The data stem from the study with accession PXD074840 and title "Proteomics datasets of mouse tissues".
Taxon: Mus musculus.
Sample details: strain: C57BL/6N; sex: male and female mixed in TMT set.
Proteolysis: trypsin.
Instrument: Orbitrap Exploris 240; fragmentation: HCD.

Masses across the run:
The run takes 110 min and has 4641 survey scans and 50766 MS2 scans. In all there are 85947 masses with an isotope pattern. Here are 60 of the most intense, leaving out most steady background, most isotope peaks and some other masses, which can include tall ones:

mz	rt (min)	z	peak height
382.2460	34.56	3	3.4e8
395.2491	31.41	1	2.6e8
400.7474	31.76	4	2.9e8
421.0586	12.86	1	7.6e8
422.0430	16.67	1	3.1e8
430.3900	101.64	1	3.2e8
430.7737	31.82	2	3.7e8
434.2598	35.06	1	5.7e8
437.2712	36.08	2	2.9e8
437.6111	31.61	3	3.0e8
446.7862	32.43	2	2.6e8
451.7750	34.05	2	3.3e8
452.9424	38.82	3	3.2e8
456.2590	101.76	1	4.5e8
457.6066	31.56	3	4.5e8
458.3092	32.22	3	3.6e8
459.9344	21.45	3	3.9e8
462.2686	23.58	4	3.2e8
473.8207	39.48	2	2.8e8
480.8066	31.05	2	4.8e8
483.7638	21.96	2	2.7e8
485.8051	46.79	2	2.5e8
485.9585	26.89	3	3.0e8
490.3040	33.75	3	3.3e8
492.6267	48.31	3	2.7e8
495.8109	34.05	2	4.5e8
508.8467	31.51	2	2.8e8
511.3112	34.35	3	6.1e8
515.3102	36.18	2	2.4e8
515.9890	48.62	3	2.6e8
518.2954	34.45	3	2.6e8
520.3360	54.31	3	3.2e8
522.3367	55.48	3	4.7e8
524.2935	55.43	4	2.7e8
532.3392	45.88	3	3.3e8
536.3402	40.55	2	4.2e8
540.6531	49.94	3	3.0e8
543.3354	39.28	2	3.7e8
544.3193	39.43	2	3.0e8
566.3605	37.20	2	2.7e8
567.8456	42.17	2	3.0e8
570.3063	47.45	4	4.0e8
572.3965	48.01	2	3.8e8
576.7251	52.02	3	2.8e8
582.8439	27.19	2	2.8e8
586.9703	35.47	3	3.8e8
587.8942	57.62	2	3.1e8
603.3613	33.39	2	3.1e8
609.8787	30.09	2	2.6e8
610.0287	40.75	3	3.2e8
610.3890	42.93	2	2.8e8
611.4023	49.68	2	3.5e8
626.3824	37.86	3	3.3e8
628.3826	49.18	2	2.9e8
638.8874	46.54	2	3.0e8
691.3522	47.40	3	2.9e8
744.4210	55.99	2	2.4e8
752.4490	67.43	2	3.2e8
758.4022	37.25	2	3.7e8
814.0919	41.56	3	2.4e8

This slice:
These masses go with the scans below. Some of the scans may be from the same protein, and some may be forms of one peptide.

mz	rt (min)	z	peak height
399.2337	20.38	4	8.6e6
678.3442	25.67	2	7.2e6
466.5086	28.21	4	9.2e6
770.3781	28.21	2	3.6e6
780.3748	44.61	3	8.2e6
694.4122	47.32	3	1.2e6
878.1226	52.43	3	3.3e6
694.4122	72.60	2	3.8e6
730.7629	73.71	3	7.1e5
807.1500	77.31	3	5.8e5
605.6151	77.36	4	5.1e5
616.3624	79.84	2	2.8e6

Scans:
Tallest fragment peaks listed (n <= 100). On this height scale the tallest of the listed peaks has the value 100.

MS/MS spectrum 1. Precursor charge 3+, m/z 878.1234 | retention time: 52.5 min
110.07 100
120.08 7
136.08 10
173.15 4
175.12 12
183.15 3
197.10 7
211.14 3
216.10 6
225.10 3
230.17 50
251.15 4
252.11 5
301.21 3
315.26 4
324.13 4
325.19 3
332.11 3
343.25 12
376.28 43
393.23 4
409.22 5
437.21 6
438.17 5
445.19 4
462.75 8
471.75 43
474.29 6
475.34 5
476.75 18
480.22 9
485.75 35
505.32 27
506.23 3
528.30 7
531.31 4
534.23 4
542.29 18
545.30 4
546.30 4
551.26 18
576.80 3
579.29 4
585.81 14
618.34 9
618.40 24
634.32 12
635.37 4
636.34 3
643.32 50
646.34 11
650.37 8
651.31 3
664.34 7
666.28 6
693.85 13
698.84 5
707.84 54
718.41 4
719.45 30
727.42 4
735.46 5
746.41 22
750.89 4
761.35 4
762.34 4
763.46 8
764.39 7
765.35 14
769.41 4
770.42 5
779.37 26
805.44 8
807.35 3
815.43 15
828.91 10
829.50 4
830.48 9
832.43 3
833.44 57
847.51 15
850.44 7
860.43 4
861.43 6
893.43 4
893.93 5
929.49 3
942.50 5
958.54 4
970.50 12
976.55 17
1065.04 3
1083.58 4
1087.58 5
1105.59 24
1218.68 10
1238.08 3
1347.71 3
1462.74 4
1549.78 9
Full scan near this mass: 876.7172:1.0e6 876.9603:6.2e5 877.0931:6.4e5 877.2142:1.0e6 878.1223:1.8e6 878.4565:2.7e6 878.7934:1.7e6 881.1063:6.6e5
Plausible peptides:
  [TMT6plex]-IMGSQSHLSDEIEEQTLEK[TMT6plex]: high, 99%
Labelled peaks: imm(H) at 110.07; int(SH-CO) at 197.10; int(SQ) at 216.10; int(SH) at 225.10; cleaved tag at 230.17; int(HL) at 251.15; a1 at 315.26; int(SDE) at 332.11; b1 at 343.25; y1 at 376.28; int(LSDE) at 445.19; b2 at 474.29; b7-H2O²⁺ at 476.75; b7²⁺ at 485.75; y2 at 505.32; b3 at 531.31; b8²⁺ at 542.29; b9-H2O²⁺ at 576.80; b9²⁺ at 585.81; b4 at 618.34; y3 at 618.40; b10-H2O²⁺ at 634.32; b10²⁺ at 643.32; b11-H2O²⁺ at 698.84; b11²⁺ at 707.84; a5 at 718.41; y4 at 719.45; b5 at 746.41; b12²⁺ at 764.39; a6 at 805.44; b6-H2O at 815.43; b13²⁺ at 828.91; y5-H2O at 829.50; y5-NH3 at 830.48; b6 at 833.44; y5 at 847.51; b14²⁺ at 893.43; b14²⁺ iso1 at 893.93; a7 at 942.50; y6-H2O at 958.54; b7 at 970.50; y6 at 976.55; b8 at 1083.58; y7-H2O at 1087.58; y7 at 1105.59; y8 at 1218.68; y9 at 1347.71; y10 at 1462.74; y11 at 1549.78

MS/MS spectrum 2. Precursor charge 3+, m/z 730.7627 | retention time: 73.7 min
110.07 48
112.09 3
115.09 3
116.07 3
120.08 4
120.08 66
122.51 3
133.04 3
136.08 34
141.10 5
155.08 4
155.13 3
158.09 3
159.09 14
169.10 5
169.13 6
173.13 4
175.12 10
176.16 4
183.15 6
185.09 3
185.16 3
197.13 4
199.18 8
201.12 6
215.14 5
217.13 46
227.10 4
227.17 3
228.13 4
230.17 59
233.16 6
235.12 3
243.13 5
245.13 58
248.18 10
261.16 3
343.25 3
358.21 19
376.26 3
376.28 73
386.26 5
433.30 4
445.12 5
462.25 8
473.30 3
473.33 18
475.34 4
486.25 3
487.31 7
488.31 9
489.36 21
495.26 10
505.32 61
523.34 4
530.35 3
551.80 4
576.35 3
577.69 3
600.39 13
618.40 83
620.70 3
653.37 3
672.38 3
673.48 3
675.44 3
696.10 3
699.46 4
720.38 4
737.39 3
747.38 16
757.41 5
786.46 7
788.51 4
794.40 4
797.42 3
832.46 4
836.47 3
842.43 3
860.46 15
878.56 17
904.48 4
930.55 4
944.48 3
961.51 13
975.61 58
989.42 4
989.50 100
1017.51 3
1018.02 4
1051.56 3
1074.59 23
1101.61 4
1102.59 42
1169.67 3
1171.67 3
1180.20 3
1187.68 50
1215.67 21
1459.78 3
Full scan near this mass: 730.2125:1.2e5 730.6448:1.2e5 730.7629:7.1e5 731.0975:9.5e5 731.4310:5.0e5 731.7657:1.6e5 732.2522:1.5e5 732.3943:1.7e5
Plausible peptides:
  FSARPSTIELIPFIIEK[TMT6plex]: high, 99%
Labelled peaks: imm(R-NH3) at 112.09; imm(F) at 120.08; int(PS) at 185.09; int(TI-H2O) at 197.13; int(LI-CO) at 199.18; int(TI) at 215.14; int(PF-CO) at 217.13; int(LI) at 227.17; cleaved tag at 230.17; int(FI-CO) at 233.16; int(IE) at 243.13; int(PF) at 245.13; int(FI) at 261.16; int(IPF) at 358.21; y1 at 376.28; b4 at 462.25; b9-H2O²⁺ at 486.25; y2-H2O at 487.31; y6²⁺ at 488.31; b9²⁺ at 495.26; y2 at 505.32; b10²⁺ at 551.80; y3-H2O at 600.39; y3 at 618.40; b7 at 747.38; a8 at 832.46; b8 at 860.46; y5 at 878.56; a9 at 961.51; y6 at 975.61; b9 at 989.50; a10 at 1074.59; b10 at 1102.59; a11 at 1187.68; b11 at 1215.67; b13 at 1459.78

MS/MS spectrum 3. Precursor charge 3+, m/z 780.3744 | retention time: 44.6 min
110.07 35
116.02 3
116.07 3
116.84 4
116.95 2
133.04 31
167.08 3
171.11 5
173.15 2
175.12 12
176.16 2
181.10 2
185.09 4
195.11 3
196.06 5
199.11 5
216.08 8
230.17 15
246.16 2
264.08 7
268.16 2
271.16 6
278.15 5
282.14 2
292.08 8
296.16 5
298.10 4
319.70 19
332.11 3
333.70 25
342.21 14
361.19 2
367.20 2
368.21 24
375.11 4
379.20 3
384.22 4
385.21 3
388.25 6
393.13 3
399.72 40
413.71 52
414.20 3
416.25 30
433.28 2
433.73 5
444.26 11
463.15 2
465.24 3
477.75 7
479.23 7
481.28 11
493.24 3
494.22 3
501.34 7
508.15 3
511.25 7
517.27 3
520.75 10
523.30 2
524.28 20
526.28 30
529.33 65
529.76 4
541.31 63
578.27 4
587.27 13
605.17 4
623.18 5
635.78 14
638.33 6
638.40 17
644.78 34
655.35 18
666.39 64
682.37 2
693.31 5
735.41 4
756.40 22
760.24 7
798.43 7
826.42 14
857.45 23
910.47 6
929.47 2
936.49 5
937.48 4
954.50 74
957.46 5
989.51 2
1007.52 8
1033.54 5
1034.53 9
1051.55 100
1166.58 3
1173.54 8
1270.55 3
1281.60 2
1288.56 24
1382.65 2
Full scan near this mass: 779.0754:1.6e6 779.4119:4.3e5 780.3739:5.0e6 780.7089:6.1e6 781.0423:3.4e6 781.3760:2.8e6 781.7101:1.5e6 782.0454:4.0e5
Plausible peptides:
  [TMT6plex]-WLHC[Carbamidomethyl]MTDDPPTTNPPTAR: high, 99%
Labelled peaks: imm(H) at 110.07; imm(C(cam)) at 133.04; int(PT-CO) at 171.11; y1 at 175.12; int(PT-H2O) at 181.10; int(PP) at 195.11; int(PT) at 199.11; cleaved tag at 230.17; y2 at 246.16; int(C[Carbamidomethyl]M-CO) at 264.08; y5²⁺ at 271.16; int(PPT-H2O) at 278.15; int(C[Carbamidomethyl]M) at 292.08; int(PPT) at 296.16; int(HC[Carbamidomethyl]) at 298.10; int(TDD) at 332.11; b3²⁺ at 333.70; int(PPTA) at 367.20; int(C[Carbamidomethyl]MT-H2O) at 375.11; a1 at 388.25; int(C[Carbamidomethyl]MT) at 393.13; b4²⁺ at 413.71; int(PTTN) at 414.20; b1 at 416.25; y4 at 444.26; int(MTDD) at 463.15; y9²⁺ at 477.75; b5²⁺ at 479.23; a2 at 501.34; int(C[Carbamidomethyl]MTD) at 508.15; int(PPTTN) at 511.25; y10-H2O²⁺ at 517.27; b6-H2O²⁺ at 520.75; y5-H2O at 523.30; y5-NH3 at 524.28; y10²⁺ at 526.28; b2 at 529.33; b6²⁺ at 529.76; y5 at 541.31; b7-H2O²⁺ at 578.27; b7²⁺ at 587.27; b8-H2O²⁺ at 635.78; y6-NH3 at 638.33; a3 at 638.40; b8²⁺ at 644.78; y6 at 655.35; b3 at 666.39; b9²⁺ at 693.31; y7 at 756.40; a4 at 798.43; b4 at 826.42; y8 at 857.45; a5 at 929.47; y9-H2O at 936.49; y9-NH3 at 937.48; y9 at 954.50; b5 at 957.46; y10-H2O at 1033.54; y10-NH3 at 1034.53; y10 at 1051.55; y11 at 1166.58; b7 at 1173.54; b8-H2O at 1270.55; y12 at 1281.60; b8 at 1288.56; y13 at 1382.65

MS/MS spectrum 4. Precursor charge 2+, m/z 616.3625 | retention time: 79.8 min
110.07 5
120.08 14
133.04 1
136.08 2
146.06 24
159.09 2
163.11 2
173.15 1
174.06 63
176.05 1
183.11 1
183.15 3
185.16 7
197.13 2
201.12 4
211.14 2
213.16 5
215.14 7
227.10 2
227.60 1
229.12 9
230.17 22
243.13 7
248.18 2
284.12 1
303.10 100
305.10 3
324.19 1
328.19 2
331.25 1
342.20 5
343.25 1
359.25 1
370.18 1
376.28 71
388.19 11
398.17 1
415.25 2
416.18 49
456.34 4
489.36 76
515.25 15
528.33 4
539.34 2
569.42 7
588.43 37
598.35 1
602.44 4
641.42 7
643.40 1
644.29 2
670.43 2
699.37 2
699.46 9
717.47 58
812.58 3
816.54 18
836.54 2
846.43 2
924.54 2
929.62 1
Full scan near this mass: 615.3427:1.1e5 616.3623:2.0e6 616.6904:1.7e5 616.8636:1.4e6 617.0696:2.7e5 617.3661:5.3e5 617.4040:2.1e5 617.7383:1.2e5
Plausible peptides:
  [Acetyl]-MELVEVLK[TMT6plex]: high, 99%
Labelled peaks: a1 at 146.06; b1 at 174.06; int(LV-CO) at 185.16; int(VE-CO) at 201.12; int(LV) at 213.16; int(EL-CO) at 215.14; int(VE) at 229.12; cleaved tag at 230.17; int(EL) at 243.13; b2 at 303.10; int(ELV-H2O) at 324.19; int(VEV) at 328.19; int(ELV) at 342.20; y1-NH3 at 359.25; y1 at 376.28; a3 at 388.19; b3-H2O at 398.17; b3 at 416.18; y2 at 489.36; b4 at 515.25; y3 at 588.43; b5 at 644.29; y4-H2O at 699.46; y4 at 717.47; y5 at 816.54; y6 at 929.62

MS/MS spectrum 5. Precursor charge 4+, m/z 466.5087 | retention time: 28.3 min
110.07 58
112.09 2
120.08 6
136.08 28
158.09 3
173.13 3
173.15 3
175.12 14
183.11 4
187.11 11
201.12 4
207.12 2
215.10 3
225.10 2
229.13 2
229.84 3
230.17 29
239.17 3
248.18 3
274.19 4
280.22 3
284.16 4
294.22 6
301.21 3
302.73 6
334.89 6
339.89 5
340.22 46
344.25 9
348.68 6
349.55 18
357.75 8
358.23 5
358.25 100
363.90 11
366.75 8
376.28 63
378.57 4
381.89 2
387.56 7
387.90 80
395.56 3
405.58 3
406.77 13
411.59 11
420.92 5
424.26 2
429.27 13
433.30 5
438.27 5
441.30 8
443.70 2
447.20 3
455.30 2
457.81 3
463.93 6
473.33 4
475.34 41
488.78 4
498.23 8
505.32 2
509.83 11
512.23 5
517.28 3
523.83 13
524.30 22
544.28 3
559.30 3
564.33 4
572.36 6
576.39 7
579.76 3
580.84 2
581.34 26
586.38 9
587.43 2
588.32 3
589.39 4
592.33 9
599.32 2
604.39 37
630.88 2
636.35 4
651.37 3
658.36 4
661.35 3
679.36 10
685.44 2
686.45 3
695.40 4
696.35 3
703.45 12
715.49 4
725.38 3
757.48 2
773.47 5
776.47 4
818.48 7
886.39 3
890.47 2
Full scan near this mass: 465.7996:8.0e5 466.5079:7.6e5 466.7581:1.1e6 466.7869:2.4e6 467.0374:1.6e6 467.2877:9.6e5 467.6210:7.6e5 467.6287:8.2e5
Plausible peptides:
  [TMT6plex]-GAAYSHAEDSIRK[TMT6plex]: high, 99%
Labelled peaks: imm(H) at 110.07; imm(R-NH3) at 112.09; imm(Y) at 136.08; cleaved tag at 230.17; y4-H2O²⁺ at 357.75; b2 at 358.23; y4²⁺ at 366.75; y1 at 376.28; y8³⁺ at 395.56; y5²⁺ at 424.26; b3 at 429.27; y6²⁺ at 488.78; y7²⁺ at 524.30; a4 at 564.33; b4 at 592.33; y9²⁺ at 636.35; a5 at 651.37; b5-H2O at 661.35; b5 at 679.36

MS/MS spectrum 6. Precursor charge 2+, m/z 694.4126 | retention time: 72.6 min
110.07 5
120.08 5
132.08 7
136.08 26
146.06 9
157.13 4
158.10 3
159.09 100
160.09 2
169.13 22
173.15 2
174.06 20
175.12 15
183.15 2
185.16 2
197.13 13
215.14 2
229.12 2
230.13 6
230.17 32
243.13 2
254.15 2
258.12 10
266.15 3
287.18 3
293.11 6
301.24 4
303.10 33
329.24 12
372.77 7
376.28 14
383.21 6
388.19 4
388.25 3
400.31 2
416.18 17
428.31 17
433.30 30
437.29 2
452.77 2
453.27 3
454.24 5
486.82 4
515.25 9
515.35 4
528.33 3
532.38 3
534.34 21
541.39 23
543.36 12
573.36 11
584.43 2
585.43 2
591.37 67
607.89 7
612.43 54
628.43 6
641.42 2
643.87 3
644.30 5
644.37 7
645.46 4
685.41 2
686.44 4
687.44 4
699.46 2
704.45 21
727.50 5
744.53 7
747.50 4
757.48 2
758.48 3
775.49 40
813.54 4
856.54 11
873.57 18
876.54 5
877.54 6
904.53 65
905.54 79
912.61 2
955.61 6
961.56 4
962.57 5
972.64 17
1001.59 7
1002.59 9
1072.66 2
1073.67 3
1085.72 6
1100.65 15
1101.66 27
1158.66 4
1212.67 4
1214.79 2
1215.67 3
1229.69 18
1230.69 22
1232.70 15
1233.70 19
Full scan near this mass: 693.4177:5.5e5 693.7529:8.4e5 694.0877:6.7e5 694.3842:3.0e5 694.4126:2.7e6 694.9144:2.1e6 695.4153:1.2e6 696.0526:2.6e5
Compared with scan 4, this peptide measures about 156.10 Da heavier. Recurring here: that scan's b1, b2, b3, b4 and b5. Moved by the same mass: that scan's y1 to 532.38 (y2 here), y2 to 645.46 (y3 here), y3 to 744.53 (y4 here), y4 to 873.57 (y5 here), y5 to 972.64 (y6 here).
Plausible peptides:
  [Acetyl]-MELVEVLK[TMT6plex]R: high, 99%
Labelled peaks: a1 at 146.06; b1 at 174.06; y1 at 175.12; cleaved tag at 230.17; b2 at 303.10; y4²⁺ at 372.77; a3 at 388.19; b3 at 416.18; y5²⁺ at 437.29; y6²⁺ at 486.82; b4 at 515.25; y2-NH3 at 515.35; y2 at 532.38; y7²⁺ at 543.36; y8²⁺ at 607.89; y3-NH3 at 628.43; b5 at 644.30; y3 at 645.46; parent-H2O²⁺ at 685.41; y4-NH3 at 727.50; y4 at 744.53; y5-NH3 at 856.54; y5 at 873.57; y6-NH3 at 955.61; y6 at 972.64; y7 at 1085.72

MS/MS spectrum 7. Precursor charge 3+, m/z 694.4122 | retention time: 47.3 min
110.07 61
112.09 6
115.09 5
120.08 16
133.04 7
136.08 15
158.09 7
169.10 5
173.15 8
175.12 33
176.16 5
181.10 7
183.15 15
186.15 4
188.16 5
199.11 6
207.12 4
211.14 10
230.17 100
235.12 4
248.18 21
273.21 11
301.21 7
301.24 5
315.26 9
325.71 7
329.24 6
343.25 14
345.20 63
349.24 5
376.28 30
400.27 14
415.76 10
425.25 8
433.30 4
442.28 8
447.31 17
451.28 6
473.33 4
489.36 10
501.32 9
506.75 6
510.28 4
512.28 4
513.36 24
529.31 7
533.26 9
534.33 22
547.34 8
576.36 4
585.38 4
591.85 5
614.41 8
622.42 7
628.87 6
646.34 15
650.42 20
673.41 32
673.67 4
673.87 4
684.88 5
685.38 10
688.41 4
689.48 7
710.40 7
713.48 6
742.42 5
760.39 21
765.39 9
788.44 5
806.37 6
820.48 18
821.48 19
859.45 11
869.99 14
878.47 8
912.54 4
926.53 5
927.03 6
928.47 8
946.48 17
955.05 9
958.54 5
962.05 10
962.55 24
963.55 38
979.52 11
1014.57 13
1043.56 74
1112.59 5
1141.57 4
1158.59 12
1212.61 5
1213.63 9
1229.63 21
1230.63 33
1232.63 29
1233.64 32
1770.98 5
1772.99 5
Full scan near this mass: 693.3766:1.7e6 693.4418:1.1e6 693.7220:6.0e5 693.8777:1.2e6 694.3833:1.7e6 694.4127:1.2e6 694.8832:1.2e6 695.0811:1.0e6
Plausible peptides:
  [TMT6plex]-IGTLVGEDK[TMT6plex]YGNK[TMT6plex]: fairly high, 90%
Labelled peaks: imm(Y) at 136.08; cleaved tag at 230.17; a1 at 315.26; b1 at 343.25; y1 at 376.28; b2 at 400.27; a3 at 473.33; b3 at 501.32; y5²⁺ at 534.33; y3 at 547.34; y6²⁺ at 591.85; b4 at 614.41; y8²⁺ at 684.88; parent-H2O³⁺ at 688.41; y4 at 710.40; b5 at 713.48; y12²⁺ at 869.99; b8 at 1014.57

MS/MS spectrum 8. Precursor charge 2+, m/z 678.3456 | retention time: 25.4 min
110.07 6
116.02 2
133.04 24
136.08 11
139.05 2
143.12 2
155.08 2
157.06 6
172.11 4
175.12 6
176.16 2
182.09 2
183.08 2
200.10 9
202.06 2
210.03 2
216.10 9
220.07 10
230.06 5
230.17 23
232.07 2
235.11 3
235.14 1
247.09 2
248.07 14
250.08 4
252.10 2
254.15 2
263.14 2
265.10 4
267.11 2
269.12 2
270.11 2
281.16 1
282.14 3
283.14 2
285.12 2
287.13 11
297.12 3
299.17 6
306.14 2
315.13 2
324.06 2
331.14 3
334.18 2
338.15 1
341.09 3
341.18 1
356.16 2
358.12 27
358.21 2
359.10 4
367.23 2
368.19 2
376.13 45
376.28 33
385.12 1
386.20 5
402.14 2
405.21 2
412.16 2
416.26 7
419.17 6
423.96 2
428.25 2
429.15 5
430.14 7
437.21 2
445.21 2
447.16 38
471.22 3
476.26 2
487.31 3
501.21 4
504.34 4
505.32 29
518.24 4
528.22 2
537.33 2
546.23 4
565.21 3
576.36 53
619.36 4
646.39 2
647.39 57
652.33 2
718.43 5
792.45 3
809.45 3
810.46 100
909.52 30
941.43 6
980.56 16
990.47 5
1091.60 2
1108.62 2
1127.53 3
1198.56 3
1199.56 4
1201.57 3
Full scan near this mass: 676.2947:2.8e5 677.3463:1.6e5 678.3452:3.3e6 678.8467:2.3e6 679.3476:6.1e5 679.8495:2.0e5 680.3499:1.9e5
Plausible peptides:
  C[Carbamidomethyl]SQAVYAAEK[TMT6plex]: high, 99%
Labelled peaks: a1 at 133.04; imm(Y) at 136.08; int(QA-CO) at 172.11; int(QA) at 200.10; int(SQ) at 216.10; a2 at 220.07; b2-H2O at 230.06; cleaved tag at 230.17; int(YA) at 235.11; int(VY-CO) at 235.14; b2 at 248.07; int(VY) at 263.14; int(SQA-H2O) at 269.12; int(SQA) at 287.13; int(QAV) at 299.17; int(YAA) at 306.14; int(AVY) at 334.18; b3-H2O at 358.12; b3-NH3 at 359.10; b3 at 376.13; y1 at 376.28; int(SQAV) at 386.20; int(AVYA) at 405.21; a4 at 419.17; b4-H2O at 429.15; b4-NH3 at 430.14; b4 at 447.16; y2-H2O at 487.31; y2 at 505.32; a5 at 518.24; b5-H2O at 528.22; b5 at 546.23; y3 at 576.36; y4 at 647.39; y5-H2O at 792.45; y5 at 810.46; y6 at 909.52; y7 at 980.56; y8-NH3 at 1091.60; y8 at 1108.62

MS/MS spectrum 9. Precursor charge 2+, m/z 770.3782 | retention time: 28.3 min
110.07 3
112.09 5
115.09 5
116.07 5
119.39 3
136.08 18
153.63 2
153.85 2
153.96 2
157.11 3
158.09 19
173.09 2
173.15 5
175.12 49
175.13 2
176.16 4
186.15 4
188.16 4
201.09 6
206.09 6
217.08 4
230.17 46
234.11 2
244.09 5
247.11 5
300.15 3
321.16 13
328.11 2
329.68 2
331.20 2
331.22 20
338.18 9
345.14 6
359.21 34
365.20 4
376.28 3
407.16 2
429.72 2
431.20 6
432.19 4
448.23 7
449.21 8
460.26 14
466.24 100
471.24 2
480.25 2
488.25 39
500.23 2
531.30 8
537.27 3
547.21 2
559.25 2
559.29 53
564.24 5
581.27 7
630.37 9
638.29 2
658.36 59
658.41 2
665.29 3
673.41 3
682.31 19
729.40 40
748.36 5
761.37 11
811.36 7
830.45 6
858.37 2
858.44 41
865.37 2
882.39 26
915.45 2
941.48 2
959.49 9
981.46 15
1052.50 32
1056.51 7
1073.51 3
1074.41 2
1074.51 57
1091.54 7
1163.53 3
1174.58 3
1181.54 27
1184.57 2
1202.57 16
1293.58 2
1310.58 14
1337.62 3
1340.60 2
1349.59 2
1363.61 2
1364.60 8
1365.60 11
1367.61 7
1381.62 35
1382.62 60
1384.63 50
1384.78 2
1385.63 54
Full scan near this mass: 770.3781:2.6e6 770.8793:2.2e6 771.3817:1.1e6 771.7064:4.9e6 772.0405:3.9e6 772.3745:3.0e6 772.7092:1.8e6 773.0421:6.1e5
Plausible peptides:
  [TMT6plex]-EEAVAETDQYR: high, 99%
Labelled peaks: imm(R-NH3) at 112.09; imm(Y) at 136.08; y1-H2O at 157.11; y1-NH3 at 158.09; int(EA-CO) at 173.09; y1 at 175.12; int(EA) at 201.09; int(TD) at 217.08; cleaved tag at 230.17; int(DQ) at 244.09; int(EAV) at 300.15; y2-NH3 at 321.16; a1 at 331.22; y2 at 338.18; int(TDQ) at 345.14; b1 at 359.21; int(DQY) at 407.16; y3-H2O at 448.23; y3-NH3 at 449.21; a2 at 460.26; y3 at 466.24; b2 at 488.25; a3 at 531.30; b3 at 559.29; y4-NH3 at 564.24; y4 at 581.27; a4 at 630.37; b4 at 658.36; y5-NH3 at 665.29; y5 at 682.31; b5 at 729.40; parent-H2O²⁺ at 761.37; y6 at 811.36; a6 at 830.45; b6 at 858.44; y7-NH3 at 865.37; y7 at 882.39; b7-H2O at 941.48; b7 at 959.49; y8 at 981.46; y9 at 1052.50; b8-H2O at 1056.51; b8 at 1074.51; y10-H2O at 1163.53; a9 at 1174.58; y10 at 1181.54; b9-H2O at 1184.57; b9 at 1202.57

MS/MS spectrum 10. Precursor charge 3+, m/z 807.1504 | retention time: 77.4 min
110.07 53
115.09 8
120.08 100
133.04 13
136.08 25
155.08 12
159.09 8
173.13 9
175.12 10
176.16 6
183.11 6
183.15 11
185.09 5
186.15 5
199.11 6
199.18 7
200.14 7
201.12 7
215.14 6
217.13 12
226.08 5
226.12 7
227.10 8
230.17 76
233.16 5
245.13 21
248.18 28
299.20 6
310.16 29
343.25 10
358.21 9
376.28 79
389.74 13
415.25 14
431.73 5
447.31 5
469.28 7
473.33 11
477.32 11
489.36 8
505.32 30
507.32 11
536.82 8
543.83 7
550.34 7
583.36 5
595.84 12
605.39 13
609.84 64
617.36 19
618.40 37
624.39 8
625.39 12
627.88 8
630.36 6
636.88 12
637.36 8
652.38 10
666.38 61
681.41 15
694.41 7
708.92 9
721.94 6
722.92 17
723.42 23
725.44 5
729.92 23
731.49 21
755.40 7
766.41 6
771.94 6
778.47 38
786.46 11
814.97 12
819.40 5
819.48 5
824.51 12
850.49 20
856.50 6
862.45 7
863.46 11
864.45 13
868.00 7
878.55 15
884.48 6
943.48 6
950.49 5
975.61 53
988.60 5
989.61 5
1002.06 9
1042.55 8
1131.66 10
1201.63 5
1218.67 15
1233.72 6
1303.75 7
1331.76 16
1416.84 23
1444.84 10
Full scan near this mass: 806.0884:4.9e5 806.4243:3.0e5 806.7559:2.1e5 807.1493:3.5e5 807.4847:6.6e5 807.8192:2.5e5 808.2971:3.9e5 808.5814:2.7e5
Compared with scan 2, this peptide measures about 229.16 Da heavier. Shared peaks include scan 2's y1, y2, y3, y5 and y6. Shifted by that mass, divided by the ion's charge: scan 2's b9 to 1218.67, b9²⁺ to 609.84, b10 to 1331.76, b10²⁺ to 666.38, b11 to 1444.84.
Plausible peptides:
  [TMT6plex]-FSARPSTIELIPFIIEK[TMT6plex]: high, 99%
Labelled peaks: imm(F) at 120.08; cleaved tag at 230.17; int(IPF) at 358.21; y1 at 376.28; y2 at 505.32; a3 at 507.32; b9²⁺ at 609.84; y3 at 618.40; b10²⁺ at 666.38; b11²⁺ at 722.92; b11²⁺ iso1 at 723.42; y4 at 731.49; y13-NH3²⁺ at 856.50; y5 at 878.55; y6 at 975.61; b9-NH3 at 1201.63; b9 at 1218.67; a10 at 1303.75; b10 at 1331.76; a11 at 1416.84; b11 at 1444.84

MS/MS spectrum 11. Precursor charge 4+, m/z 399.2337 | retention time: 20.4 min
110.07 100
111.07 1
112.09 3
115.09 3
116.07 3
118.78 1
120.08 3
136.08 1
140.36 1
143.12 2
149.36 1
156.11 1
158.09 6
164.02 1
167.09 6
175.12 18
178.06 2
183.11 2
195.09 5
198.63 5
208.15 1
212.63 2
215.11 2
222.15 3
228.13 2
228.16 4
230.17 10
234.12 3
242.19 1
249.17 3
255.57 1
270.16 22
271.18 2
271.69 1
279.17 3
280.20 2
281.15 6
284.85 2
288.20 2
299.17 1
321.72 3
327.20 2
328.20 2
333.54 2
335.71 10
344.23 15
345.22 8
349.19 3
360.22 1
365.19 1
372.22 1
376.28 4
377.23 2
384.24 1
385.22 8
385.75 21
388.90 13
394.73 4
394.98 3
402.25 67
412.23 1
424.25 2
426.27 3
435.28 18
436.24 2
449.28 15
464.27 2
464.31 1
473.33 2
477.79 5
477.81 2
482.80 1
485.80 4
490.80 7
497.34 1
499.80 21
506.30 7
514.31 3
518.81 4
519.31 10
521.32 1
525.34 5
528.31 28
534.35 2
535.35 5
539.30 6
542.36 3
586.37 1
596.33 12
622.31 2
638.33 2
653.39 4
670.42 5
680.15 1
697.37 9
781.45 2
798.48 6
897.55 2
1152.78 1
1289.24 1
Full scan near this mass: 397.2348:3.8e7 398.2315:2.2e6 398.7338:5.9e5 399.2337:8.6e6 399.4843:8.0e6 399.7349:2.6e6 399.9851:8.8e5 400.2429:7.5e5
Plausible peptides:
  [TMT6plex]-RGVQQVTGHGGLR: high, 99%
Labelled peaks: imm(H) at 110.07; imm(R-NH3) at 112.09; y1-NH3 at 158.09; int(GH-CO) at 167.09; y1 at 175.12; int(GH) at 195.09; b2²⁺ at 222.15; int(VQ) at 228.13; cleaved tag at 230.17; y5²⁺ at 270.16; y2-NH3 at 271.18; b3²⁺ at 271.69; y2 at 288.20; b4-NH3²⁺ at 327.20; y3-NH3 at 328.20; b4²⁺ at 335.71; y3 at 345.22; y7²⁺ at 349.19; int(HGGL) at 365.19; y4-NH3 at 385.22; parent-H2O⁴⁺ at 394.73; parent-NH3⁴⁺ at 394.98; y4 at 402.25; b2-NH3 at 426.27; b11³⁺ at 436.24; b6²⁺ at 449.28; b7-H2O²⁺ at 490.80; b7²⁺ at 499.80; b8-H2O²⁺ at 519.31; b3-NH3 at 525.34; b8²⁺ at 528.31; y5 at 539.30; b3 at 542.36; y6 at 596.33; b4-NH3 at 653.39; b4 at 670.42; y7 at 697.37; b5-NH3 at 781.45; b5 at 798.48; b6 at 897.55

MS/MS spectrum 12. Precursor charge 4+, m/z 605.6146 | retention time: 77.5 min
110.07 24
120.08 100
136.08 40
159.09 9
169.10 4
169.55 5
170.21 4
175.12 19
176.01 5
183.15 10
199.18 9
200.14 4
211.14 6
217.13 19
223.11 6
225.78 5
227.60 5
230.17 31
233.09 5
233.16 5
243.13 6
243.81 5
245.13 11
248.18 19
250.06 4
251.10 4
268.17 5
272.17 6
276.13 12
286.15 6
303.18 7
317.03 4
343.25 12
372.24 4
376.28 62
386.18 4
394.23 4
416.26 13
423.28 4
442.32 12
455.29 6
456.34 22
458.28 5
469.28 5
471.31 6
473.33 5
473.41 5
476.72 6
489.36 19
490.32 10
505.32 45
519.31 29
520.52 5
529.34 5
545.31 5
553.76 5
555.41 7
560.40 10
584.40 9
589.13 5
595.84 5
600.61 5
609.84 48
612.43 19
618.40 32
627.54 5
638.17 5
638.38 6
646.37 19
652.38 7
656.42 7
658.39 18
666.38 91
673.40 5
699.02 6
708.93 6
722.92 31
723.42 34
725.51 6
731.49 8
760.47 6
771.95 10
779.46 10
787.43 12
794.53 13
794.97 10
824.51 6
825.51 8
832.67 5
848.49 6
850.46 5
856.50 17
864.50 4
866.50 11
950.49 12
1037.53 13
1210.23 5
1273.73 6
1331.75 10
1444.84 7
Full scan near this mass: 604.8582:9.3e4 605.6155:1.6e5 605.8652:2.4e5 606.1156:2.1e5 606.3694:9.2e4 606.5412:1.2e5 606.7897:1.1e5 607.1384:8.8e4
Same neutral mass as scan 10, in a different charge state and at about the same time. Shared peaks include scan 10's b10, b10²⁺, b11, b11²⁺, y1, y2, y3 and y4.
Plausible peptides:
  [TMT6plex]-FSARPSTIELIPFIIEK[TMT6plex]: high, 99%
Labelled peaks: imm(F) at 120.08; cleaved tag at 230.17; y1 at 376.28; y2 at 505.32; b8²⁺ at 545.31; b9²⁺ at 609.84; y3 at 618.40; b10²⁺ at 666.38; b4-H2O at 673.40; b11²⁺ at 722.92; b11²⁺ iso1 at 723.42; y4 at 731.49; y13-NH3²⁺ at 856.50; b10 at 1331.75; b11 at 1444.84

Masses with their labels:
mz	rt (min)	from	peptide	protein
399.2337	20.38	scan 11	[TMT6plex]-RGVQQVTGHGGLR	Ndufa12
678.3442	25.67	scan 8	C[Carbamidomethyl]SQAVYAAEK[TMT6plex]	Csrp1
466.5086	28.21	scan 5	[TMT6plex]-GAAYSHAEDSIRK[TMT6plex]	Hacl1
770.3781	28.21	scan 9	[TMT6plex]-EEAVAETDQYR	Atp6v1g3
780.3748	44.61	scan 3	[TMT6plex]-WLHC[Carbamidomethyl]MTDDPPTTNPPTAR	Ndufa12
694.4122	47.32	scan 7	[TMT6plex]-IGTLVGEDK[TMT6plex]YGNK[TMT6plex]	Ndufa12
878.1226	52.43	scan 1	[TMT6plex]-IMGSQSHLSDEIEEQTLEK[TMT6plex]	Atp6v1g3
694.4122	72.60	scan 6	[Acetyl]-MELVEVLK[TMT6plex]R	Ndufa12
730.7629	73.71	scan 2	FSARPSTIELIPFIIEK[TMT6plex]	Hacl1
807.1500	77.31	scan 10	[TMT6plex]-FSARPSTIELIPFIIEK[TMT6plex]	Hacl1
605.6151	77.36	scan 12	[TMT6plex]-FSARPSTIELIPFIIEK[TMT6plex]	Hacl1
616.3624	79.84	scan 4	[Acetyl]-MELVEVLK[TMT6plex]	Ndufa12

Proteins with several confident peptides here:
- Scans 1 and 9: 2 peptides of V-type proton ATPase subunit G 3 (Atp6v1g3, Q8BMC1). These scans cover residues 38-48 and 62-80 of its 118 residues.
- Scans 2, 5, 10 and 12: 2 peptides of 2-hydroxyacyl-CoA lyase 1 (Hacl1, Q9QXE0). These scans cover residues 140-156 and 226-238 of its 581 residues.
- Scans 3, 4, 6, 7 and 11: 5 peptides of NADH dehydrogenase [ubiquinone] 1 alpha subcomplex subunit 12 (Ndufa12, Q7TMF3). These scans cover residues 1-21, 35-47 and 89-106 of its 145 residues.